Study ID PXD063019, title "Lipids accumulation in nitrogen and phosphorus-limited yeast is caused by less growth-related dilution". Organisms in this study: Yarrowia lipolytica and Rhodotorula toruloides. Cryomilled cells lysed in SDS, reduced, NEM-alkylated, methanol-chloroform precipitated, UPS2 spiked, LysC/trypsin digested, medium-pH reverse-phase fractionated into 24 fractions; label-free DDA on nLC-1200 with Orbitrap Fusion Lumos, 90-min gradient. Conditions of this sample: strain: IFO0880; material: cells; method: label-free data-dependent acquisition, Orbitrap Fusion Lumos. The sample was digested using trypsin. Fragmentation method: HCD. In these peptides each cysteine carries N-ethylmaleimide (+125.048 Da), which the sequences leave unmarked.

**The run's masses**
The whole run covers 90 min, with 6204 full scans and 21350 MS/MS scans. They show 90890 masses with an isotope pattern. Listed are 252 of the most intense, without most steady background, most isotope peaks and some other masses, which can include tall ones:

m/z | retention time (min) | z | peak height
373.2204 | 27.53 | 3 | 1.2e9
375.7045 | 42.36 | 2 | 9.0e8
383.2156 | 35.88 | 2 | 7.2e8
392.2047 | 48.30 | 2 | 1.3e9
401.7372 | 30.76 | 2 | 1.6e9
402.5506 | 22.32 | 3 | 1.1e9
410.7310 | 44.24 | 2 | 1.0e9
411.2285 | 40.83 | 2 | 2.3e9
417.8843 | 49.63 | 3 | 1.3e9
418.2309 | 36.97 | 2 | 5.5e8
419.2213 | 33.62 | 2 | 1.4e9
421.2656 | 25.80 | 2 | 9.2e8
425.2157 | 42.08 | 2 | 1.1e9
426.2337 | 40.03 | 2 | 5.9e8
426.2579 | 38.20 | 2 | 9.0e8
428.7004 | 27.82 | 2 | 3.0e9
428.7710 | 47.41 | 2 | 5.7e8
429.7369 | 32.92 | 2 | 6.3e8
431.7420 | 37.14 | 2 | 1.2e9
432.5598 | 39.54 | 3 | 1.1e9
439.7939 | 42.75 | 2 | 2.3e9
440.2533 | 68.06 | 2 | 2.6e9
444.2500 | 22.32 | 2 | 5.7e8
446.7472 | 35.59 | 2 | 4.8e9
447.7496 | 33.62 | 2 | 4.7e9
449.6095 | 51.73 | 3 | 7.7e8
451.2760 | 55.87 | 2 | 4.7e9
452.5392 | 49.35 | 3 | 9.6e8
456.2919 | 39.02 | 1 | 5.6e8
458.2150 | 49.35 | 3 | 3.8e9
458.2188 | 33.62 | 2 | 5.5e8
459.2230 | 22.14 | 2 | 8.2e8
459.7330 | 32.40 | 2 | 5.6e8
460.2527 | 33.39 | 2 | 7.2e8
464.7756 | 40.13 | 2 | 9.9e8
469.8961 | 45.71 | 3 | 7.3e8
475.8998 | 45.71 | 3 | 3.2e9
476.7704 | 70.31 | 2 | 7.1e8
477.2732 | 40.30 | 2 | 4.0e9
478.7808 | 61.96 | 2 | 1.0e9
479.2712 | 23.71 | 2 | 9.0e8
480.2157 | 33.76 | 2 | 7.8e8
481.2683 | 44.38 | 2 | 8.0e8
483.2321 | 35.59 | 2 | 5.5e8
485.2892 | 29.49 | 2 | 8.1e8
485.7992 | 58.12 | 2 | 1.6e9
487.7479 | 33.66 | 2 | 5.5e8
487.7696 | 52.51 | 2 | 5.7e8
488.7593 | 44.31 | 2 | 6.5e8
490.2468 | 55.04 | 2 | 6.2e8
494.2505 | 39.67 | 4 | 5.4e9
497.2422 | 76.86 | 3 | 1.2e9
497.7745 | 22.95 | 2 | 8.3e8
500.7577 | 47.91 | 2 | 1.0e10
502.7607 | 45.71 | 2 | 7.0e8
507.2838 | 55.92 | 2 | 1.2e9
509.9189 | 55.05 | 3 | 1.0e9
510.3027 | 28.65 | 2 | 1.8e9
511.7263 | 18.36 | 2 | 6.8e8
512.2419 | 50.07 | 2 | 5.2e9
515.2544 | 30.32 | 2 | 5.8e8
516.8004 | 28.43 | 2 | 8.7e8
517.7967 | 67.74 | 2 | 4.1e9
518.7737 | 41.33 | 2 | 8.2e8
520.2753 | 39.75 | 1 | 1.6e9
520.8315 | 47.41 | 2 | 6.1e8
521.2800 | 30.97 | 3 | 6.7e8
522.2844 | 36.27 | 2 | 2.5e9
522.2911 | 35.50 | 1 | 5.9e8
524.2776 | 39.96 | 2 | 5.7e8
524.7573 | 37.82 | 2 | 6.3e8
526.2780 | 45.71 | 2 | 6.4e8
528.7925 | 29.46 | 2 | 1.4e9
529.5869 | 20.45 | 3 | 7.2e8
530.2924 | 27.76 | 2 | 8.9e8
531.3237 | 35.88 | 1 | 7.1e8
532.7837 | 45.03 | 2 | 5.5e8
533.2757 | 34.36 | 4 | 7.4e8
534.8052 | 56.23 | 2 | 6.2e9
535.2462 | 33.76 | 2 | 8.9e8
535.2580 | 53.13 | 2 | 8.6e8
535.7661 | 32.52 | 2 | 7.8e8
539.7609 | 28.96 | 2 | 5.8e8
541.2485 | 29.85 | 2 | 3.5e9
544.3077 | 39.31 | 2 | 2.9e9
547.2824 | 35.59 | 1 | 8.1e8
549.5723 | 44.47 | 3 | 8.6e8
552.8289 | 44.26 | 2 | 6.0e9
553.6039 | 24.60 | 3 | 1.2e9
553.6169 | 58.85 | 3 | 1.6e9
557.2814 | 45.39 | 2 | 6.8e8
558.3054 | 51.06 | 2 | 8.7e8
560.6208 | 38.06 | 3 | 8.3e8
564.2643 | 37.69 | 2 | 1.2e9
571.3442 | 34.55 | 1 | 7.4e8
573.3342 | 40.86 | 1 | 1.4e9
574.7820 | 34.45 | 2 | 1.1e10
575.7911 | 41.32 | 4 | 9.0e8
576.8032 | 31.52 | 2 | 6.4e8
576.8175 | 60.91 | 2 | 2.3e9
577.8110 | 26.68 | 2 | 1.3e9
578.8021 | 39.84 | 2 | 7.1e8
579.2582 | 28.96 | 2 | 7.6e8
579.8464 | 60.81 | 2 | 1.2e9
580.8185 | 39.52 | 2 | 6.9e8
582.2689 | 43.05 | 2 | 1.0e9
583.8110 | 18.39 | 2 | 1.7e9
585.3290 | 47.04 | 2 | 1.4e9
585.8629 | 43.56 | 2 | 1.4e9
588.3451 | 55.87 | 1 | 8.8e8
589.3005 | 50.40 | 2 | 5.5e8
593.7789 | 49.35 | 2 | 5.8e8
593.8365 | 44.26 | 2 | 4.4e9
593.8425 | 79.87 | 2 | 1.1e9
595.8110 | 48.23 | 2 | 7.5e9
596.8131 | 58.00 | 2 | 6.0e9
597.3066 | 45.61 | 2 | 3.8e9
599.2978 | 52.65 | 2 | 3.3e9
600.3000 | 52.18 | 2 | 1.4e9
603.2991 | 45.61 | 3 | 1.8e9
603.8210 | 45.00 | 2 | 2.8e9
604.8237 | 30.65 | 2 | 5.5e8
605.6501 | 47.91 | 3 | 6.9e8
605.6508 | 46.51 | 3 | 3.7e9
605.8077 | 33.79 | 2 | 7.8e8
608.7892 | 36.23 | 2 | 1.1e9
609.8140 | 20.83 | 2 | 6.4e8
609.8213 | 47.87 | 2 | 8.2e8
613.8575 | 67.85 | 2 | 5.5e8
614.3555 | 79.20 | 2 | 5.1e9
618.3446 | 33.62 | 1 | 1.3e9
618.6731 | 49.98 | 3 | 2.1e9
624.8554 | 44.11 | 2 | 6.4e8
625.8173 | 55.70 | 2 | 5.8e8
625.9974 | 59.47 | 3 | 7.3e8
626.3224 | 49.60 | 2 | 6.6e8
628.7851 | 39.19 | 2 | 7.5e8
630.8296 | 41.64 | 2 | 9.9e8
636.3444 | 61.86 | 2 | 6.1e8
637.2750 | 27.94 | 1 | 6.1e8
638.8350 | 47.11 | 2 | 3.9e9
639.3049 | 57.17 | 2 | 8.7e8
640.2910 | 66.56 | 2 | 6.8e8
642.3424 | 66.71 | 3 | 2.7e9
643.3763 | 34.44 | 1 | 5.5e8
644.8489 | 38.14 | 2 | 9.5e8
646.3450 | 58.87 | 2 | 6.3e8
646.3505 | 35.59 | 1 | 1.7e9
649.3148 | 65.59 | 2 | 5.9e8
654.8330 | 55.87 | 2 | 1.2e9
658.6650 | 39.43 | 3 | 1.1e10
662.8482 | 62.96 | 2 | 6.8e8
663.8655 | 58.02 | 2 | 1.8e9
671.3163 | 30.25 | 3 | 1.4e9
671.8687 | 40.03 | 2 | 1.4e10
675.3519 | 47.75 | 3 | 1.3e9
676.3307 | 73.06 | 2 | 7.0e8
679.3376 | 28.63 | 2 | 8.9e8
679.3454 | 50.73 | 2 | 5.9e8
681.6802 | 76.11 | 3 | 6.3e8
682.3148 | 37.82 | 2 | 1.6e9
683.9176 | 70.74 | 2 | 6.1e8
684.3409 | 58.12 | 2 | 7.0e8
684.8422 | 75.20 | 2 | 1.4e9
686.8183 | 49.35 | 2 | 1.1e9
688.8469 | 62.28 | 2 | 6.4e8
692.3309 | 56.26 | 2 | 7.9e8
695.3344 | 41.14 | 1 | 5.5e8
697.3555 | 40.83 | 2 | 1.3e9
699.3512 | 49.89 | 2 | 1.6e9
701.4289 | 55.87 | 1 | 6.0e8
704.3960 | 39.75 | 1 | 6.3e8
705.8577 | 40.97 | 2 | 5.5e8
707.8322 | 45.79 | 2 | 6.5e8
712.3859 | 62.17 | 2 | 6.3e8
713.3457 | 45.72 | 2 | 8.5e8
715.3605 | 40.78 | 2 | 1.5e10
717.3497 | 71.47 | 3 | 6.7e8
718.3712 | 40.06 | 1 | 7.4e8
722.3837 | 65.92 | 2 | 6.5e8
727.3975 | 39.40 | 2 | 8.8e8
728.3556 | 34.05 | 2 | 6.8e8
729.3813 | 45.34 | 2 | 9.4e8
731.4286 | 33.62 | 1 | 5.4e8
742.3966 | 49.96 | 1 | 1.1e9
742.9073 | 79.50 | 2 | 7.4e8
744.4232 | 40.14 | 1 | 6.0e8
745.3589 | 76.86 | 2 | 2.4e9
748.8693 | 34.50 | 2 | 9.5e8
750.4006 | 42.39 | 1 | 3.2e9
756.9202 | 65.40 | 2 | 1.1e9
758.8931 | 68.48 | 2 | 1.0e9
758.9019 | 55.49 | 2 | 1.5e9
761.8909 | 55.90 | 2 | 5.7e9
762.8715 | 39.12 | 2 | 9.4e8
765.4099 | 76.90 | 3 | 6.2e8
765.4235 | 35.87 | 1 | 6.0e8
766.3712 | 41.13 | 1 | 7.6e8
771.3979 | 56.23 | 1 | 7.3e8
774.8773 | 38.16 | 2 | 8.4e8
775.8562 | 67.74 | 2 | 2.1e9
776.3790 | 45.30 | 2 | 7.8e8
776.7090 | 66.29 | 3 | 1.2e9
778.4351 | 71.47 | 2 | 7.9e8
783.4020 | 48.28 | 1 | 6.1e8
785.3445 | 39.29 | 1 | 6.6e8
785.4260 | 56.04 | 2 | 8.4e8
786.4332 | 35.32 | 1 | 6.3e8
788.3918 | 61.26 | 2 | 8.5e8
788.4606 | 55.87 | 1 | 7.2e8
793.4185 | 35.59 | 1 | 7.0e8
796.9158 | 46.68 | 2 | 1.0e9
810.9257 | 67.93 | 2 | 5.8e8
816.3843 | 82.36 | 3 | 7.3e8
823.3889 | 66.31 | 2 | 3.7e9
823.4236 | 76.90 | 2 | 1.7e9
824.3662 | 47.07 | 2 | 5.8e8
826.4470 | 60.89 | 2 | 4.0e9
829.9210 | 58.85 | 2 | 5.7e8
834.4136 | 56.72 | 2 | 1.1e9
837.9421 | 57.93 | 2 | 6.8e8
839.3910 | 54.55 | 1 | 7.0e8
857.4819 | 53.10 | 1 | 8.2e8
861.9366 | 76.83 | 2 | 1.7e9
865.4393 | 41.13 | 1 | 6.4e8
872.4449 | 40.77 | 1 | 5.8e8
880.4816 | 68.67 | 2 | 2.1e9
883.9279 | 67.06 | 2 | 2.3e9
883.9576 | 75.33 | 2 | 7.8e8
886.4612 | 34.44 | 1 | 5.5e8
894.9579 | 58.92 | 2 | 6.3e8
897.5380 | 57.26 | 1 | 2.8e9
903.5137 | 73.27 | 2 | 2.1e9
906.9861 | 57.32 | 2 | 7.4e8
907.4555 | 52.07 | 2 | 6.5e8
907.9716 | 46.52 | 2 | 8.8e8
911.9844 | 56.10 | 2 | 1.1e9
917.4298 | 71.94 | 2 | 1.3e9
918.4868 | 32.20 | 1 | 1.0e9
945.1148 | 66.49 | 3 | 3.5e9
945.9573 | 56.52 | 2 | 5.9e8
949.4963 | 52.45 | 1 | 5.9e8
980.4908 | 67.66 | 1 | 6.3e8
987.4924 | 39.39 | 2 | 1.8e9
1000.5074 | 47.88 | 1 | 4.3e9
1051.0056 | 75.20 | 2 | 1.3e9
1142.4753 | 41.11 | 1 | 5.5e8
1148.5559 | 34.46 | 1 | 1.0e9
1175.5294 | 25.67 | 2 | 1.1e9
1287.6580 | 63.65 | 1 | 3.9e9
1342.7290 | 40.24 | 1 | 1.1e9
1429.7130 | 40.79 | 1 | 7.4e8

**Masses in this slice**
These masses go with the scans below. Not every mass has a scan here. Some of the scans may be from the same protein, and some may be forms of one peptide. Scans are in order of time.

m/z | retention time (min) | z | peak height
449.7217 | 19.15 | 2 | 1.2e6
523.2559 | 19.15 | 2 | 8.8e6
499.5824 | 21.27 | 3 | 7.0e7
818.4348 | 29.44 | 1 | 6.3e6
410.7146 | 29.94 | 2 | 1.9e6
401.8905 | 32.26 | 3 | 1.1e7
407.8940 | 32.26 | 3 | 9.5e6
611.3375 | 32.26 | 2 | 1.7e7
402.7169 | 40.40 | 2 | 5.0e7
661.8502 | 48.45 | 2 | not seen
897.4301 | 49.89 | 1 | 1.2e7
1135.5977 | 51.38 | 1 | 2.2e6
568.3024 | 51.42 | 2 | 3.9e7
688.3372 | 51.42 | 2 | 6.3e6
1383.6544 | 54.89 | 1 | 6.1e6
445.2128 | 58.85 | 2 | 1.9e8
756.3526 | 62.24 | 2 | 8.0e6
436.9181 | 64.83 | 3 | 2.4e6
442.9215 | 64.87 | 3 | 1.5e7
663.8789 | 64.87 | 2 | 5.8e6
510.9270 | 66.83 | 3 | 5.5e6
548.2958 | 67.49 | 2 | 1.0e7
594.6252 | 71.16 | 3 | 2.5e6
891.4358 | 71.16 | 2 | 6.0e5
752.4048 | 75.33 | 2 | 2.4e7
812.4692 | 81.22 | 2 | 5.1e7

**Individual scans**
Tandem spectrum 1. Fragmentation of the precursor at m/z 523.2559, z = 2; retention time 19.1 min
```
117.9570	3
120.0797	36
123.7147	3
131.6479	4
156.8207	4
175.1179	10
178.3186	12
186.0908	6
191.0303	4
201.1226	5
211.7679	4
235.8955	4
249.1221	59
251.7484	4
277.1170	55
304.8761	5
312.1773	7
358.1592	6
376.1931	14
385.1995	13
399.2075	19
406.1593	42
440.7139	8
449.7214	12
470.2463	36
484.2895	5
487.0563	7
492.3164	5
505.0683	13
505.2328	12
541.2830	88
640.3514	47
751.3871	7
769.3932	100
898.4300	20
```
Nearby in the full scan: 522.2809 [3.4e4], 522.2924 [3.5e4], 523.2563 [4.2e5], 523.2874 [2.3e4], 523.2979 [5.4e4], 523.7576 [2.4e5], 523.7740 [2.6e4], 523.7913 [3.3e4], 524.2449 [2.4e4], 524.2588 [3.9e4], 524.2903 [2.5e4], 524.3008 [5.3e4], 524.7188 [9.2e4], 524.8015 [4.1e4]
Best candidate: FEEVAASHR (99%)
Marked peaks:
  175.12 y1
  312.18 y2
  399.21 y3
  470.25 y4
  541.28 y5
  640.35 y6
  769.39 y7
  385.20 y7^2
  898.43 y8
  449.72 y8^2
  277.12 b2
  406.16 b3
  505.23 b4
  751.39 y7-H2O
  376.19 y7-H2O^2
  440.71 y8-H2O^2
  249.12 a2
  358.16 int. EEV
  120.08 imm(F)

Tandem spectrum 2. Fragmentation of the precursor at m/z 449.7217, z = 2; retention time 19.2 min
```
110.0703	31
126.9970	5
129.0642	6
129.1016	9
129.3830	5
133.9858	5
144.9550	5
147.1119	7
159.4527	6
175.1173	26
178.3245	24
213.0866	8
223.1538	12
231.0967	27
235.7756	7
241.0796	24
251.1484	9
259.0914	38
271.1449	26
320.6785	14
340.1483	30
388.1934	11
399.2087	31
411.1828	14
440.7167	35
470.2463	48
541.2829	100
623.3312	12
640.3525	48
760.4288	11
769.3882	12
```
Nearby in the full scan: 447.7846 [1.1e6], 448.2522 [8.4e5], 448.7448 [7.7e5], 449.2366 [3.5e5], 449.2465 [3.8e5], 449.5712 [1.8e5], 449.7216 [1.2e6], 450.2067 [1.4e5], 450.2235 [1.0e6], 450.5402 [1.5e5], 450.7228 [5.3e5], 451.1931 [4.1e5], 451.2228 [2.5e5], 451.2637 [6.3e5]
Relative to scan 1, the neutral mass is about 147.07 Da lighter. The two peak together, so the shorter may have broken off the longer in the ion source. The peaks in common include that scan's y1, y3, y4, y5, y6 and y7. Moved by the same mass: scan 1's b3 to 259.09 (b2 here).
Best candidate: EEVAASHR (99%)
Marked peaks:
  175.12 y1
  399.21 y3
  470.25 y4
  541.28 y5
  271.14 y5^2
  640.35 y6
  320.68 y6^2
  769.39 y7
  259.09 b2
  241.08 b2-H2O
  340.15 b3-H2O
  411.18 b4-H2O
  231.10 a2
  440.72 precursor-H2O^2
  110.07 imm(H)

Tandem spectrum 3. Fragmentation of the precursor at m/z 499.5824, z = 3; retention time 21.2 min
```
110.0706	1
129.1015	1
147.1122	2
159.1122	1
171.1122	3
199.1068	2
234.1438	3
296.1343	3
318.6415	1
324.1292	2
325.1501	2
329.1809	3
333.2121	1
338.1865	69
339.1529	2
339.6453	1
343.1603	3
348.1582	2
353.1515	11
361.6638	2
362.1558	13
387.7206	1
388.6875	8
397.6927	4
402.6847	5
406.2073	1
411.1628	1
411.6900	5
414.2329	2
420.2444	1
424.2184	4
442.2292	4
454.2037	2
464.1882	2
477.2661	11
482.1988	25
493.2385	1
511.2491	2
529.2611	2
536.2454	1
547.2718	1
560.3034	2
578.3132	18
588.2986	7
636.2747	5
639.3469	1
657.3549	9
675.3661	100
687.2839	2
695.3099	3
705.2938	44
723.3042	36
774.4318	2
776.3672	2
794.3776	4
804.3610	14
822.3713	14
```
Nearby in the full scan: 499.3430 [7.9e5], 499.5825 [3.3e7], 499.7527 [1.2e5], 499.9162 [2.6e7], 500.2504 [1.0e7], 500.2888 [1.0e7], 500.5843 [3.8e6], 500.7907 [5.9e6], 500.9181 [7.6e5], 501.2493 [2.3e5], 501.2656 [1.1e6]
Best candidate: no confident match

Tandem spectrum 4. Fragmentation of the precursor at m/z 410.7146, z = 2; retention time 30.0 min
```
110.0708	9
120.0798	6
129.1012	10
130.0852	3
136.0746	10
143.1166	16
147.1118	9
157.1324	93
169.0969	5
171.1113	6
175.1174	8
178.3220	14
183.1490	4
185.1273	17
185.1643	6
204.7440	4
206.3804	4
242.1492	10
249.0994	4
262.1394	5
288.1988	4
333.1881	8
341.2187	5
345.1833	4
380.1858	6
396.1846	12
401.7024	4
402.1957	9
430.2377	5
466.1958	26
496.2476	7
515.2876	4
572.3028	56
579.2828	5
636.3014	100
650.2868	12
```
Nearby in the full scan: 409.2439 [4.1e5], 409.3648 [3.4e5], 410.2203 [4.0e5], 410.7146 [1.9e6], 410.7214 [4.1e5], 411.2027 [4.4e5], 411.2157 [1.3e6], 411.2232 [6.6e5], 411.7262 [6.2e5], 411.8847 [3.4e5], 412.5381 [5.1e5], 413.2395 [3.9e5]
Best candidate: ALGLGM[Oxidation]DK (98%)
Marked peaks:
  147.11 y1
  262.14 y2
  466.20 y4
  579.28 y5
  636.30 y6
  185.13 b2
  242.15 b3
  129.10 y1-H2O
  130.09 y1-NH3
  402.20 y4-CH4SO
  572.30 y6-CH4SO
  157.13 a2
  143.12 int. LG-CO
  171.11 int. LG
  341.22 int. LGLG

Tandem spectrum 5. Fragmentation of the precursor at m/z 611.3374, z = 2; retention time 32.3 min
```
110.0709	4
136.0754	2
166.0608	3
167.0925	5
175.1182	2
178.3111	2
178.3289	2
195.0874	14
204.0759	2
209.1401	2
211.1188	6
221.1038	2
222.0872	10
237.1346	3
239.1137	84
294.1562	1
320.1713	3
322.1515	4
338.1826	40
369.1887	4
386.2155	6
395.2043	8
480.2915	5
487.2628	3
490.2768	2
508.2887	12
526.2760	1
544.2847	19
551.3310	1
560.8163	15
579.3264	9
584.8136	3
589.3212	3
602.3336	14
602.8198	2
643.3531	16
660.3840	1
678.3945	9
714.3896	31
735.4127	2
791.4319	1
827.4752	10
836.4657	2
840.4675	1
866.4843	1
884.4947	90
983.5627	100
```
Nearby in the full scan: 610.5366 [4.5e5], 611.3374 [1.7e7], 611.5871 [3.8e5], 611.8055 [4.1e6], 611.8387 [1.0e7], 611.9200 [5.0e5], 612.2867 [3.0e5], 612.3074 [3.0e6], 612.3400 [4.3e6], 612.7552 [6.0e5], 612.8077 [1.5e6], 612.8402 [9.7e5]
Best candidate: THVGLAVGTPNR (99%)
Marked peaks:
  175.12 y1
  386.22 y3
  487.26 y4
  544.28 y5
  643.35 y6
  714.39 y7
  827.48 y8
  884.49 y9
  983.56 y10
  560.82 y11^2
  239.11 b2
  338.18 b3
  395.20 b4
  508.29 b5
  579.33 b6
  678.39 b7
  735.41 b8
  836.47 b9
  369.19 y3-NH3
  526.28 y5-H2O
  866.48 y9-H2O
  221.10 b2-H2O
  320.17 b3-H2O
  490.28 b5-H2O
  660.38 b7-H2O
  211.12 a2
  480.29 a5
  551.33 a6
  602.33 precursor-H2O^2
  602.82 precursor-NH3^2
  209.14 int. HV-CO
  237.13 int. HV
  294.16 int. HVG
  110.07 imm(H)

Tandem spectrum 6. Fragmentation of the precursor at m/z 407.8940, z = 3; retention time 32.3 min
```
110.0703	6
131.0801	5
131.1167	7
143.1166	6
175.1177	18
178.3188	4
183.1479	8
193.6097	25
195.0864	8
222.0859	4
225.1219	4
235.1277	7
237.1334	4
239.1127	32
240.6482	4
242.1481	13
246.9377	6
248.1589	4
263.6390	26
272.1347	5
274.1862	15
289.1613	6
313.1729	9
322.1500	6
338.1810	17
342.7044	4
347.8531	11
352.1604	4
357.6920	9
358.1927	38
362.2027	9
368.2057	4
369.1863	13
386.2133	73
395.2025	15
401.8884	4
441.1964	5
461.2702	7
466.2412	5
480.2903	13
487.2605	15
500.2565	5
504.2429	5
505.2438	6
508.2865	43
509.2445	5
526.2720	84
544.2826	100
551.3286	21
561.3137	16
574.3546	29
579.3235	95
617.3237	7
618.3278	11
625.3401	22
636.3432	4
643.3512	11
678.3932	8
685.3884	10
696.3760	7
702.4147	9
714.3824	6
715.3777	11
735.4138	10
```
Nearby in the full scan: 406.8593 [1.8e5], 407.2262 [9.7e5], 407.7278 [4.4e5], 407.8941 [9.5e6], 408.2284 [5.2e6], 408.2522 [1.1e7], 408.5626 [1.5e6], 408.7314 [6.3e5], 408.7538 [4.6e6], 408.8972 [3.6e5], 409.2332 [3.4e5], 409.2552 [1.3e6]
The same neutral mass as scan 5, in a different charge state and at about the same time. Shared peaks include scan 5's b7, b8, y1, y3, y4, y5, y6 and y7.
Best candidate: THVGLAVGTPNR (99%)
Marked peaks:
  175.12 y1
  289.16 y2
  386.21 y3
  193.61 y3^2
  487.26 y4
  544.28 y5
  643.35 y6
  714.38 y7
  239.11 b2
  338.18 b3
  395.20 b4
  508.29 b5
  579.32 b6
  678.39 b7
  735.41 b8
  368.21 b8^2
  272.13 y2-NH3
  369.19 y3-NH3
  235.13 y4-H2O^2
  526.27 y5-H2O
  263.64 y5-H2O^2
  625.34 y6-H2O
  313.17 y6-H2O^2
  696.38 y7-H2O
  561.31 b6-H2O
  480.29 a5
  551.33 a6
  401.89 precursor-H2O^3
  237.13 int. HV
  242.15 int. GLA
  110.07 imm(H)

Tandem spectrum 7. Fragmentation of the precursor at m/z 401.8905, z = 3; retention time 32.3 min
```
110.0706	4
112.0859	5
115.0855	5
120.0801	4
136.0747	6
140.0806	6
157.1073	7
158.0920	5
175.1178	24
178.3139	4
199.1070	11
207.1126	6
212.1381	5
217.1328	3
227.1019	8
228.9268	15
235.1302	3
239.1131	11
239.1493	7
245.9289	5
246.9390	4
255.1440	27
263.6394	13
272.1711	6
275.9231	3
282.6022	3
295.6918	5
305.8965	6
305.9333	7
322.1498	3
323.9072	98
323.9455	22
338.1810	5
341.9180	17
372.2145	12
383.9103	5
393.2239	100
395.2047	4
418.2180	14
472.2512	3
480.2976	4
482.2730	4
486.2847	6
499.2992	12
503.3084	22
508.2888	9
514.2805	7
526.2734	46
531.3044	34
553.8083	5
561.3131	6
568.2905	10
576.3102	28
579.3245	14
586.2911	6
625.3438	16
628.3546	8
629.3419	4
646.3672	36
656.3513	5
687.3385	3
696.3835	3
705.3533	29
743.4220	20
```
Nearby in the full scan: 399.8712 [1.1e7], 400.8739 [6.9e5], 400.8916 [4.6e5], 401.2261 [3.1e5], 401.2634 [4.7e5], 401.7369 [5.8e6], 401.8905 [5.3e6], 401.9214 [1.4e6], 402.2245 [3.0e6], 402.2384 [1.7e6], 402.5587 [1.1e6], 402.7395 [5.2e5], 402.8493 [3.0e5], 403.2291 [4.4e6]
Relative to scan 6, the neutral mass is about 18.01 Da lighter. Recurring here: scan 6's b2, b3, b4, b5, b6 and y1. Moved by the same mass: that scan's y5 to 526.27, y6 to 625.34, y7 to 696.38.
Best candidate: THVGLAVGT[Dehydrated]PNR (85%); else something unlisted (15%)
Marked peaks:
  175.12 y1
  235.13 y4^2
  526.27 y5
  263.64 y5^2
  625.34 y6
  696.38 y7
  239.11 b2
  338.18 b3
  395.20 b4
  508.29 b5
  579.32 b6
  157.11 y1-H2O
  158.09 y1-NH3
  561.31 b6-H2O
  110.07 imm(H)
  112.09 imm(R-NH3)

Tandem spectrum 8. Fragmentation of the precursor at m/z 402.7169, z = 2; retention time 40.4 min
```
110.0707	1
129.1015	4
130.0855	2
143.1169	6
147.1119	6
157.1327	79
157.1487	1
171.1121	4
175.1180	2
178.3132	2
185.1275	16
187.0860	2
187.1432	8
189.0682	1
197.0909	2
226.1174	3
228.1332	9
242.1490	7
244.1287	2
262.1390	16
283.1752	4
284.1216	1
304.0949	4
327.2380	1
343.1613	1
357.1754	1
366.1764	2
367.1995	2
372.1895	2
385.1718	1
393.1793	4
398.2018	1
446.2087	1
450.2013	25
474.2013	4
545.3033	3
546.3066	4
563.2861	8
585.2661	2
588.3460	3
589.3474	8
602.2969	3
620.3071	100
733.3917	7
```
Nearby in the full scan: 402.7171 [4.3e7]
Against scan 4, this peptide measures about 16.00 Da lighter. The peaks in common include scan 4's b2, b3, y1 and y2. Shifted by that mass: scan 4's y4 to 450.20, y5 to 563.29, y6 to 620.31.
Best candidate: ALGLGMDK (99%)
Marked peaks:
  147.11 y1
  262.14 y2
  393.18 y3
  450.20 y4
  563.29 y5
  620.31 y6
  733.39 y7
  367.20 y7^2
  185.13 b2
  242.15 b3
  129.10 y1-H2O
  130.09 y1-NH3
  244.13 y2-H2O
  602.30 y6-H2O
  157.13 a2
  143.12 int. LG-CO
  171.11 int. LG
  189.07 int. GM
  228.13 int. GLG
  304.09 int. GMD

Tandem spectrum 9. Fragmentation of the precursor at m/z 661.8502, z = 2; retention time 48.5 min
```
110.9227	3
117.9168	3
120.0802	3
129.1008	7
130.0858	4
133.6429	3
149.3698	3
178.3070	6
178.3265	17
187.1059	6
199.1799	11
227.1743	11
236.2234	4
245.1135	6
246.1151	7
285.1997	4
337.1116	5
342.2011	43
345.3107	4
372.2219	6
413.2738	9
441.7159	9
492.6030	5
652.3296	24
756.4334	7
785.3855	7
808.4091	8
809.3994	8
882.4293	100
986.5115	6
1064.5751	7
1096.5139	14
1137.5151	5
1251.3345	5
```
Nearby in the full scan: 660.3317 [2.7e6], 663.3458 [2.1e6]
Best candidate: LLDVPGPNDSPAK (80%); else something unlisted (20%)
Marked peaks:
  785.39 y8
  882.43 y9
  441.72 y9^2
  1096.51 y11
  227.17 b2
  342.20 b3
  129.10 y1-H2O
  130.09 y1-NH3
  199.18 a2

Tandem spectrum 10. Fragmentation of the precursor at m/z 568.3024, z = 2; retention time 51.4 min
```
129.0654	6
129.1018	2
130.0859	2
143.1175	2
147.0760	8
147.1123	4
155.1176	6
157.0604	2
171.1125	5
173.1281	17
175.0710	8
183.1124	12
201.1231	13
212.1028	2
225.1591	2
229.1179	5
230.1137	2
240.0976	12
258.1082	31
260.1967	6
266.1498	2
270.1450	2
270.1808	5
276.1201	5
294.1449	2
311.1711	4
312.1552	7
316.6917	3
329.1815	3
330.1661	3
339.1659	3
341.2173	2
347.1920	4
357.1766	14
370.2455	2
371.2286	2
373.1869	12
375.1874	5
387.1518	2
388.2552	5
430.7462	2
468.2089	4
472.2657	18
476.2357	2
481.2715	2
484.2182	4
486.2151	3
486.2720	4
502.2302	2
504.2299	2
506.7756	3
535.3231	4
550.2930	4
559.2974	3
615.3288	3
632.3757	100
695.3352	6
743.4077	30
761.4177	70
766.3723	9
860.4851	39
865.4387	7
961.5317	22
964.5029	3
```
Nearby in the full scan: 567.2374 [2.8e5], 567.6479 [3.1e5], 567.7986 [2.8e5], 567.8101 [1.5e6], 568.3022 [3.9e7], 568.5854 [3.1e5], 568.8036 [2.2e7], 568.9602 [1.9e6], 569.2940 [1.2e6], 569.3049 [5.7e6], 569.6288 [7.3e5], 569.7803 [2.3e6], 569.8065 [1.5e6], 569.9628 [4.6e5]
Best candidate: SSTVEPFQLK (99%)
Marked peaks:
  147.11 y1
  260.20 y2
  388.26 y3
  535.32 y4
  632.38 y5
  316.69 y5^2
  761.42 y6
  860.49 y7
  430.75 y7^2
  961.53 y8
  481.27 y8^2
  175.07 b2
  276.12 b3
  375.19 b4
  504.23 b5
  129.10 y1-H2O
  130.09 y1-NH3
  370.25 y3-H2O
  371.23 y3-NH3
  743.41 y6-H2O
  472.27 y8-H2O^2
  157.06 b2-H2O
  258.11 b3-H2O
  357.18 b4-H2O
  486.22 b5-H2O
  147.08 a2
  347.19 a4
  476.24 a5
  559.30 precursor-H2O^2
  173.13 int. TV-CO
  183.11 int. TV-H2O
  201.12 int. TV
  229.12 int. VE
  312.16 int. TVE-H2O
  330.17 int. TVE
  373.19 int. PFQ
  486.27 int. PFQL
  502.23 int. EPFQ

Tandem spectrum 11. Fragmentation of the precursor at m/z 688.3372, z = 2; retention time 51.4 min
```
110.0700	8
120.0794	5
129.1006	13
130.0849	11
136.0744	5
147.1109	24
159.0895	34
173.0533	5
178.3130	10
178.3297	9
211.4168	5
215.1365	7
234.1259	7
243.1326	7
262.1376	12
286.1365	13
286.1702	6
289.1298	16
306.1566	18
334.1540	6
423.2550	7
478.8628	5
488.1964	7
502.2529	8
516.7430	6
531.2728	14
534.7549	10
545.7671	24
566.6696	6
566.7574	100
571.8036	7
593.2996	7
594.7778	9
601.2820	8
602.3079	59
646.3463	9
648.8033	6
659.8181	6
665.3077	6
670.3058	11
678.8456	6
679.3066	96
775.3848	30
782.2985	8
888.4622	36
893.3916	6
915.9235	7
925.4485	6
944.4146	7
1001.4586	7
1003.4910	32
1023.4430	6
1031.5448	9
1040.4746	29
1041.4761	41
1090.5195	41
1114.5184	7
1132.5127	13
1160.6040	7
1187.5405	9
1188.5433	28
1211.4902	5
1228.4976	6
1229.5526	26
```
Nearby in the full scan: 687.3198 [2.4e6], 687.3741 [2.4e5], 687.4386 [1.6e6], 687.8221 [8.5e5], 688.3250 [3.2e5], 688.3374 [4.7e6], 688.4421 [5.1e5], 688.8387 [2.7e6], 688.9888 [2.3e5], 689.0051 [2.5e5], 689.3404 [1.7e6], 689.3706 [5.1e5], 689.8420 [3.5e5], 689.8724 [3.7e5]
Best candidate: GDLSDLEDRLDK (99%)
Marked peaks:
  147.11 y1
  262.14 y2
  646.35 y5
  775.38 y6
  888.46 y7
  1003.49 y8
  502.25 y8^2
  1090.52 y9
  545.77 y9^2
  602.31 y10^2
  659.82 y11^2
  173.05 b2
  286.14 b3
  488.20 b5
  601.28 b6
  1001.46 b9
  1114.52 b10
  1229.55 b11
  129.10 y1-H2O
  130.08 y1-NH3
  593.30 y10-H2O^2

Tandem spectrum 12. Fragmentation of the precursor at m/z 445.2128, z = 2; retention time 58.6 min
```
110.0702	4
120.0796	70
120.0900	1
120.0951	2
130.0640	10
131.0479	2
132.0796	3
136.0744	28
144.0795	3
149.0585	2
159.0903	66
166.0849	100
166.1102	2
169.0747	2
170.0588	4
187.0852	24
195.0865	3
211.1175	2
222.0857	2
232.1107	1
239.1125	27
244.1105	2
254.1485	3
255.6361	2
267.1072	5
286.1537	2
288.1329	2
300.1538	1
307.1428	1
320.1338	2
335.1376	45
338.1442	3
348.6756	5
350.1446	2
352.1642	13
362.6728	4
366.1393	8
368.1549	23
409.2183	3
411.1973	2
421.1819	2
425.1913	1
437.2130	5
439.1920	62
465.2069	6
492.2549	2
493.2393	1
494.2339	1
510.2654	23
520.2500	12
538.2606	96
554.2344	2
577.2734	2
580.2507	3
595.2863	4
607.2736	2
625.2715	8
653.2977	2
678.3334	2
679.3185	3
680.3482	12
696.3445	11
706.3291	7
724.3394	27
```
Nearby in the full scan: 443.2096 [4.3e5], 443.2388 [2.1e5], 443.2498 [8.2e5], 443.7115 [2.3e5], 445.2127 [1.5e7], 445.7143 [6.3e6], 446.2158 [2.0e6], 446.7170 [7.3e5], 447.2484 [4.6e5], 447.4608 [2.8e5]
Best candidate: none found

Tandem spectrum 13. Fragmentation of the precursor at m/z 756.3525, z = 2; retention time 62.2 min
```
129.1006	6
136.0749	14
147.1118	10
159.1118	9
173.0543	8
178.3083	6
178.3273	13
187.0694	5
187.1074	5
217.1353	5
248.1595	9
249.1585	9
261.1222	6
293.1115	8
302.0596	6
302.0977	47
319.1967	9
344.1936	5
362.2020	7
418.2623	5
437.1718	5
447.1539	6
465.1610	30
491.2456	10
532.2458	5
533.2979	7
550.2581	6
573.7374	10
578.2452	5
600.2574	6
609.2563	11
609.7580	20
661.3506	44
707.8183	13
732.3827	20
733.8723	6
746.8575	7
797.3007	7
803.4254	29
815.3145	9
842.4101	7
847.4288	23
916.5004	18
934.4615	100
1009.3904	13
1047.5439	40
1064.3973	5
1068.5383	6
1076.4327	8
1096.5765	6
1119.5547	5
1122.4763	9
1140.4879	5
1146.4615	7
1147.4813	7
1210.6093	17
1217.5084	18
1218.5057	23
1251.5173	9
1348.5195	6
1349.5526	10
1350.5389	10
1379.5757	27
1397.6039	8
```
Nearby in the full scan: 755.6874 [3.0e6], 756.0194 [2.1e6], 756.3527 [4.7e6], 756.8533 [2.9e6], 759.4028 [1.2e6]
Best candidate: DGEYISWGIEQSK (99%)
Marked peaks:
  147.11 y1
  362.20 y3
  491.25 y4
  661.35 y6
  847.43 y7
  934.46 y8
  1047.54 y9
  1210.61 y10
  173.05 b2
  302.10 b3
  465.16 b4
  578.25 b5
  129.10 y1-H2O
  344.19 y3-H2O
  447.15 b4-H2O
  187.07 int. GE
  293.11 int. EY
  136.07 imm(Y)

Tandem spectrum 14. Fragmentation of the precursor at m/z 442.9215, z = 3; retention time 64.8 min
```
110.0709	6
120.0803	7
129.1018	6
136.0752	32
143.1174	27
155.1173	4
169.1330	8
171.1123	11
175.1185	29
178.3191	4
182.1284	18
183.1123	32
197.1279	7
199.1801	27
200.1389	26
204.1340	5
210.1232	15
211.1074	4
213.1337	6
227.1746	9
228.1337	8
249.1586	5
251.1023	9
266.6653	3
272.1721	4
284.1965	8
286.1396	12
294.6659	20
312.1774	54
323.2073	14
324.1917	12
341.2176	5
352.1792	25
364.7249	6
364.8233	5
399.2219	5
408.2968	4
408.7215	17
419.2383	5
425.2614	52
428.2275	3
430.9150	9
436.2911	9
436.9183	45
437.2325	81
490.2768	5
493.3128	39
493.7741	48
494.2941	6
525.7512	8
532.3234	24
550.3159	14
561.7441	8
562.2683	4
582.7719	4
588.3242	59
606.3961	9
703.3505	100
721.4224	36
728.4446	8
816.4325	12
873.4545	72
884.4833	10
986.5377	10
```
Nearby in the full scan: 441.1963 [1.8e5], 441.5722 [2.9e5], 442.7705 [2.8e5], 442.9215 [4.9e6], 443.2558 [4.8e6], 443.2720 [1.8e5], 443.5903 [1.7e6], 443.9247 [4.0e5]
Best candidate: QVLLGLDYIHR (95%)
Marked peaks:
  175.12 y1
  312.18 y2
  425.26 y3
  213.13 y3^2
  588.32 y4
  294.67 y4^2
  703.35 y5
  352.18 y5^2
  816.43 y6
  408.72 y6^2
  873.45 y7
  437.23 y7^2
  986.54 y8
  493.77 y8^2
  550.32 y9^2
  228.13 b2
  341.22 b3
  428.23 y7-H2O^2
  210.12 b2-H2O
  211.11 b2-NH3
  323.21 b3-H2O
  324.19 b3-NH3
  436.29 b4-H2O
  493.31 b5-H2O
  494.29 b5-NH3
  606.40 b6-H2O
  721.42 b7-H2O
  884.48 b8-H2O
  200.14 a2
  436.92 precursor-H2O^3
  143.12 int. LG-CO
  171.11 int. LG
  199.18 int. LL-CO
  227.17 int. LL
  284.20 int. LLG
  286.14 int. GLD
  399.22 int. LGLD
  110.07 imm(H)
  136.08 imm(Y)

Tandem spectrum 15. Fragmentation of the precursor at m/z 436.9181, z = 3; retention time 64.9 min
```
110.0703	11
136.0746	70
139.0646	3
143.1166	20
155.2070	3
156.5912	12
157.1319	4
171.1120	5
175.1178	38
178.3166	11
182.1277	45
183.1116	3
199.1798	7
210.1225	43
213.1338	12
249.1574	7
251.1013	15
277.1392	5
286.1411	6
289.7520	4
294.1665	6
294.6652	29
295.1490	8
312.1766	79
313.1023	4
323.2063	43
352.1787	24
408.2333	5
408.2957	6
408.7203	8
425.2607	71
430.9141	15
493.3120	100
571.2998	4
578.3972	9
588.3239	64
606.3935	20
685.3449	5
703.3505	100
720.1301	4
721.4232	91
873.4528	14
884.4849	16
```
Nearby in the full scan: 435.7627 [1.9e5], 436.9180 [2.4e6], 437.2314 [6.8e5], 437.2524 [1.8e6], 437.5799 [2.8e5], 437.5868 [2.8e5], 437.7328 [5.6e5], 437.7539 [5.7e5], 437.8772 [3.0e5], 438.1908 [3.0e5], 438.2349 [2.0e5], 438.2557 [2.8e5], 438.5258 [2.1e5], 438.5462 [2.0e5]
Best candidate: none found

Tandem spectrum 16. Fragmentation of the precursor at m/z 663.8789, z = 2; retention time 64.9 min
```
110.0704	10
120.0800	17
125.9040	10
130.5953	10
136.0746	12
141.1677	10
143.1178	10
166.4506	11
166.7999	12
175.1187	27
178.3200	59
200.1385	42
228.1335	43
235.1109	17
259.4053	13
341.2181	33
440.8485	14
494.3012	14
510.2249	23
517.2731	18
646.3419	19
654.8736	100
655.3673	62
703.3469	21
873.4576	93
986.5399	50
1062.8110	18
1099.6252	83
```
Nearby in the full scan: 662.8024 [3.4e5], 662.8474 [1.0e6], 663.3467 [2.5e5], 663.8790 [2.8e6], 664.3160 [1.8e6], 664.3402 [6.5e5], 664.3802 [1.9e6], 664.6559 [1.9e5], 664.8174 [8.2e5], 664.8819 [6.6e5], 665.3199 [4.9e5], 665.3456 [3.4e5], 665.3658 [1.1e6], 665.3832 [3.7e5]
The same neutral mass as scan 14, in a different charge state and at about the same time. Shared peaks include scan 14's b2, b3, y1, y5, y7 and y8.
Best candidate: QVLLGLDYIHR (95%)
Marked peaks:
  175.12 y1
  703.35 y5
  873.46 y7
  986.54 y8
  1099.63 y9
  228.13 b2
  341.22 b3
  494.30 b5-NH3
  200.14 a2
  654.87 precursor-H2O^2
  655.37 precursor-NH3^2
  110.07 imm(H)
  136.07 imm(Y)

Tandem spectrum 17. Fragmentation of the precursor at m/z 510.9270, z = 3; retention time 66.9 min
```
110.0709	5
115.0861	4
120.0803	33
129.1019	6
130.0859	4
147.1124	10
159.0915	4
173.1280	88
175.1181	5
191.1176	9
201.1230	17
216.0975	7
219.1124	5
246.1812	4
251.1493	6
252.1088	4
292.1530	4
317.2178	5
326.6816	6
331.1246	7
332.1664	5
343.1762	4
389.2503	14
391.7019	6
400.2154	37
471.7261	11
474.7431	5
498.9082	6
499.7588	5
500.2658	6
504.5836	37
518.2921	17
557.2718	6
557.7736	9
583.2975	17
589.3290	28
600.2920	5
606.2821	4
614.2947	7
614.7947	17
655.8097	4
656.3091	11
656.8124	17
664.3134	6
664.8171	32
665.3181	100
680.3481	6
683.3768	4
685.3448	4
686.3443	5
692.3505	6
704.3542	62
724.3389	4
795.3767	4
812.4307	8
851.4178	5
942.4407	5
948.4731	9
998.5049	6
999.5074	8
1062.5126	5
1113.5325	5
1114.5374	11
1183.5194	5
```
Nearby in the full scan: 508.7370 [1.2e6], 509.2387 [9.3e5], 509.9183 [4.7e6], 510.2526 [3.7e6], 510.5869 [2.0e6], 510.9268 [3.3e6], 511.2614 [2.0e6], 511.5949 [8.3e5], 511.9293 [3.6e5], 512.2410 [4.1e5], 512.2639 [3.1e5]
Best candidate: FALHNPFDAETLR (99%)
Marked peaks:
  175.12 y1
  389.25 y3
  518.29 y4
  589.33 y5
  704.35 y6
  851.42 y7
  948.47 y8
  474.74 y8^2
  1062.51 y9
  600.29 y10^2
  692.35 y12^2
  219.11 b2
  583.30 b5
  292.15 b5^2
  680.35 b6
  942.44 b8
  471.73 b8^2
  686.34 y6-H2O
  332.17 b6-NH3^2
  191.12 a2
  110.07 imm(H)
  120.08 imm(F)

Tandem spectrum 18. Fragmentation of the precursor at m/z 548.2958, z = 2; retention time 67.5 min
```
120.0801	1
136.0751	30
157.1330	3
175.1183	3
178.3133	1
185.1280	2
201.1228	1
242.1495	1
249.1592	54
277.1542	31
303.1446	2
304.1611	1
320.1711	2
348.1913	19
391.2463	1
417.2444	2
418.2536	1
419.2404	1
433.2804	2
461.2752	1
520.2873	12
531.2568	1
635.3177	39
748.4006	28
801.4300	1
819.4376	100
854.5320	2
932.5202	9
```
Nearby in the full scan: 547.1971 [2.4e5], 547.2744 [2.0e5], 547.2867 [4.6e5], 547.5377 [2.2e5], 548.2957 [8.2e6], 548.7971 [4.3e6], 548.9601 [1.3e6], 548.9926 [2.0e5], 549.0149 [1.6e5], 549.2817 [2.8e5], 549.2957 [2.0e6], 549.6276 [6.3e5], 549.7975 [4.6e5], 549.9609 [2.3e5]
Best candidate: YLAISMLER (99%)
Marked peaks:
  175.12 y1
  304.16 y2
  417.24 y3
  635.32 y5
  748.40 y6
  819.44 y7
  932.52 y8
  277.15 b2
  348.19 b3
  461.28 b4
  531.26 y4-NH3
  801.43 y7-H2O
  249.16 a2
  433.28 a4
  157.13 int. LA-CO
  185.13 int. LA
  201.12 int. IS
  136.08 imm(Y)

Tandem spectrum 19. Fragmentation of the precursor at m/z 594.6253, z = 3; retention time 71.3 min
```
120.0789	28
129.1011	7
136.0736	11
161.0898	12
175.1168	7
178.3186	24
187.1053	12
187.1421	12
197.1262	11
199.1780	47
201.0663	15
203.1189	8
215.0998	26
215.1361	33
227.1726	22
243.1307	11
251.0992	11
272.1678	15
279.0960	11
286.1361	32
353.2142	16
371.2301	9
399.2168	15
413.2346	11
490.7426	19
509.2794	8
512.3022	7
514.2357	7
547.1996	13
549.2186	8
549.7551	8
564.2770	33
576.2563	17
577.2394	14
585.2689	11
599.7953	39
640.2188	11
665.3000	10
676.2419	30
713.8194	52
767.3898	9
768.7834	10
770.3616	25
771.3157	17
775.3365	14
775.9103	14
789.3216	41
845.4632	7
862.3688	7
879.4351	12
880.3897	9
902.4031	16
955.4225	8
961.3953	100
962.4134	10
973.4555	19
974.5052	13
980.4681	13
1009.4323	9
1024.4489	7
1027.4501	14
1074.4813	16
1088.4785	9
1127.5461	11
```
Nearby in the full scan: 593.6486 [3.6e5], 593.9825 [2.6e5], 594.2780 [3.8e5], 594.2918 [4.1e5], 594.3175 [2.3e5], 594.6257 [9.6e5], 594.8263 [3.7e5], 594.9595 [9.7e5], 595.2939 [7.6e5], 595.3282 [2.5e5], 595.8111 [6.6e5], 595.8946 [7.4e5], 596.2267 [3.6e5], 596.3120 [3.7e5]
Best candidate: ELLCAFTDAANHVPR (99%)
Marked peaks:
  175.12 y1
  272.17 y2
  879.44 y8
  490.74 y9^2
  1127.55 y10
  564.28 y10^2
  599.80 y11^2
  713.82 y12^2
  770.36 y13^2
  243.13 b2
  215.14 a2
  120.08 imm(F)

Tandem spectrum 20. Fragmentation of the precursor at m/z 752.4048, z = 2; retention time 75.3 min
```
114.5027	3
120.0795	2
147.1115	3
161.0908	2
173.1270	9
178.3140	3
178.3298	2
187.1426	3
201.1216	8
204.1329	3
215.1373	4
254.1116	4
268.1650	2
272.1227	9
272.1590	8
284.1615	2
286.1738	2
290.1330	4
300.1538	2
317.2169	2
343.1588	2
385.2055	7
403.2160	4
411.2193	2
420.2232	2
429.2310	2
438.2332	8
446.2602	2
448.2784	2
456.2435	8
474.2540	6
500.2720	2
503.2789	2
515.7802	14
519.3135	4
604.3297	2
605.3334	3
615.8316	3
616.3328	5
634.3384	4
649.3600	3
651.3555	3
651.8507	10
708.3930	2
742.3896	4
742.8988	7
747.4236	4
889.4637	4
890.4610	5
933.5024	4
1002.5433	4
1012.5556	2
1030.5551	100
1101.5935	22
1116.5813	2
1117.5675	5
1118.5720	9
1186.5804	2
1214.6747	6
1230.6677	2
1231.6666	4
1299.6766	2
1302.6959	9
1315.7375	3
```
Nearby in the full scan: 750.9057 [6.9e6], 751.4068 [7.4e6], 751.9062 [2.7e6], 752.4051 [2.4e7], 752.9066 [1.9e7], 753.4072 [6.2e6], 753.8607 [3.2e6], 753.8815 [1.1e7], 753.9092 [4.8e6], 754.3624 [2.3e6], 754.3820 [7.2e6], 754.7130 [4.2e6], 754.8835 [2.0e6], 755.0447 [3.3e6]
Best candidate: TSTLAPWLDASTIK (99%)
Marked peaks:
  147.11 y1
  448.28 y4
  519.31 y5
  634.34 y6
  747.42 y7
  933.50 y8
  1030.56 y9
  515.78 y9^2
  1101.59 y10
  1214.67 y11
  1315.74 y12
  290.13 b3
  403.22 b4
  474.25 b5
  616.33 y6-H2O
  1012.56 y9-H2O
  649.36 y12-H2O^2
  272.12 b3-H2O
  385.21 b4-H2O
  456.24 b5-H2O
  161.09 a2
  446.26 a5
  187.14 int. TL-CO
  215.14 int. TL
  268.17 int. TLA-H2O
  286.17 int. TLA
  300.15 int. LDA

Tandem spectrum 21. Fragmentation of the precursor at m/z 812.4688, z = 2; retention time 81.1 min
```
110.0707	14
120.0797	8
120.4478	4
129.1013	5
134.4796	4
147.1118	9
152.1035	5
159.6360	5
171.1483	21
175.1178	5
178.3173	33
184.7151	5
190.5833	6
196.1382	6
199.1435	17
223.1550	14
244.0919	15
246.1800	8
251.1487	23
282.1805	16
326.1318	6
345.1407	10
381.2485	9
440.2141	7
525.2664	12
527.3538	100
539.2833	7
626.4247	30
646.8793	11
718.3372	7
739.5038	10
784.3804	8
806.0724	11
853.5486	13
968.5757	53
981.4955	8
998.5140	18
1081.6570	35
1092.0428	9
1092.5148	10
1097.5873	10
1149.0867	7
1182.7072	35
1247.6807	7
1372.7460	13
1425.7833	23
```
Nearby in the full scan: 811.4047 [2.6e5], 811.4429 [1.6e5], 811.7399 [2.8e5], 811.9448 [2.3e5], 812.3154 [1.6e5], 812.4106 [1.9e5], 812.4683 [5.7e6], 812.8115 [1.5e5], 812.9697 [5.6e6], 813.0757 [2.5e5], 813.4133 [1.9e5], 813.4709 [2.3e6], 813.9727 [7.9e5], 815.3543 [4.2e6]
Best candidate: VVDQTLDNIVPALVK (99%)
Marked peaks:
  147.11 y1
  246.18 y2
  527.35 y5
  626.42 y6
  739.50 y7
  853.55 y8
  968.58 y9
  1081.66 y10
  1182.71 y11
  1425.78 y13
  199.14 b2
  998.51 b9
  1097.59 b10
  129.10 y1-H2O
  646.88 y12-H2O^2
  525.27 b5-H2O
  981.50 b9-NH3
  171.15 a2
  244.09 int. DQ
  282.18 int. PAL
  345.14 int. DQT
  381.25 int. IVPA

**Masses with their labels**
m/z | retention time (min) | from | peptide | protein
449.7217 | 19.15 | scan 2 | EEVAASHR | Proteophosphoglycan ppg4 (A0A0K3CCI4)
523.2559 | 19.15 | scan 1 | FEEVAASHR | Proteophosphoglycan ppg4 (A0A0K3CCI4)
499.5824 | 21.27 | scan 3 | unassigned | -
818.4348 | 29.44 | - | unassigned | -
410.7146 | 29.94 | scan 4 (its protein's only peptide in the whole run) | ALGLGM[Oxidation]DK | RHTO0S03e12618g1_1 (A0A061AM96) (rests on one peptide)
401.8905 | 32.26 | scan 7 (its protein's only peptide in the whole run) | THVGLAVGT[Dehydrated]PNR | BY PROTMAP: gi|472587551|gb|EMS25047.1| DEAD/DEAH box type DNA/RNA helicase [Rhodosporidium toruloides NP11] gi|647398599|emb|CDR42643.1| RHTO0S07e02498g1_1 [Rhodosporidium toruloides] (A0A0K3CFT8) (rests on one peptide)
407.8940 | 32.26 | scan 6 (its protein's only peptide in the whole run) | THVGLAVGTPNR | BY PROTMAP: gi|472587551|gb|EMS25047.1| DEAD/DEAH box type DNA/RNA helicase [Rhodosporidium toruloides NP11] gi|647398599|emb|CDR42643.1| RHTO0S07e02498g1_1 [Rhodosporidium toruloides] (A0A0K3CFT8) (rests on one peptide)
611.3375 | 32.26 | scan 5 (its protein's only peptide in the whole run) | THVGLAVGTPNR | BY PROTMAP: gi|472587551|gb|EMS25047.1| DEAD/DEAH box type DNA/RNA helicase [Rhodosporidium toruloides NP11] gi|647398599|emb|CDR42643.1| RHTO0S07e02498g1_1 [Rhodosporidium toruloides] (A0A0K3CFT8) (rests on one peptide)
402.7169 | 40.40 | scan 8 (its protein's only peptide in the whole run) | ALGLGMDK | RHTO0S03e12618g1_1 (A0A061AM96) (rests on one peptide)
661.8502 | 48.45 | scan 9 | LLDVPGPNDSPAK (uncertain) | U3 small nucleolar RNA-associated protein 10 (A0A0K3CT51), if the peptide is right
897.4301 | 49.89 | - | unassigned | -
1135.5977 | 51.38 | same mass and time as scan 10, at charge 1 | SSTVEPFQLK | Putative WD repeat protein (A0A0K3CRA4)
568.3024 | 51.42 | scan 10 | SSTVEPFQLK | Putative WD repeat protein (A0A0K3CRA4)
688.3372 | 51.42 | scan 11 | GDLSDLEDRLDK | Putative WD repeat protein (A0A0K3CRA4)
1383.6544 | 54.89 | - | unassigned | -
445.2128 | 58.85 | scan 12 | unassigned | -
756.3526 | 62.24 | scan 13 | DGEYISWGIEQSK | NADPH dehydrogenase (A0A511KR49)
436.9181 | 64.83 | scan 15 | unassigned | -
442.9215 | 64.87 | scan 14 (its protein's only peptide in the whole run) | QVLLGLDYIHR | non-specific serine/threonine protein kinase (A0A0K3CJT3) (rests on one peptide)
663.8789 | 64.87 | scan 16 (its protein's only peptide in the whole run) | QVLLGLDYIHR | non-specific serine/threonine protein kinase (A0A0K3CJT3) (rests on one peptide)
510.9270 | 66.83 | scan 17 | FALHNPFDAETLR | U3 small nucleolar RNA-associated protein 10 (A0A0K3CT51)
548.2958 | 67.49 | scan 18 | YLAISMLER | Proteophosphoglycan ppg4 (A0A0K3CCI4)
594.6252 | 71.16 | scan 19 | ELLCAFTDAANHVPR | U3 small nucleolar RNA-associated protein 10 (A0A0K3CT51)
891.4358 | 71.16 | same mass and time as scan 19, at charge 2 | ELLCAFTDAANHVPR | U3 small nucleolar RNA-associated protein 10 (A0A0K3CT51)
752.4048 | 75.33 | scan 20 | TSTLAPWLDASTIK | NADPH dehydrogenase (A0A511KR49)
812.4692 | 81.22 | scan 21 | VVDQTLDNIVPALVK | U3 small nucleolar RNA-associated protein 10 (A0A0K3CT51)

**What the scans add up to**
- Scans 1, 2 and 18: 3 peptides of Proteophosphoglycan ppg4 (FGENESH: predicted gene_1.732, A0A0K3CCI4). These scans cover residues 581-589 and 1342-1350 of its 1587 residues.
- Scans 10 and 11: 2 peptides of Putative WD repeat protein (FGENESH: predicted gene_16.119, A0A0K3CRA4). These scans cover residues 530-539 and 672-683 of its 907 residues.
- Scans 13 and 20: 2 peptides of NADPH dehydrogenase (Rt10032_c18g6011, A0A511KR49). These scans cover residues 165-178 and 313-325 of its 452 residues.
- Scans 17, 19 and 21: 3 peptides of U3 small nucleolar RNA-associated protein 10 (FGENESH: predicted gene_13.77, A0A0K3CT51). These scans cover residues 275-287, 1358-1372 and 1390-1404 of its 2114 residues. Scan 9 may belong here too.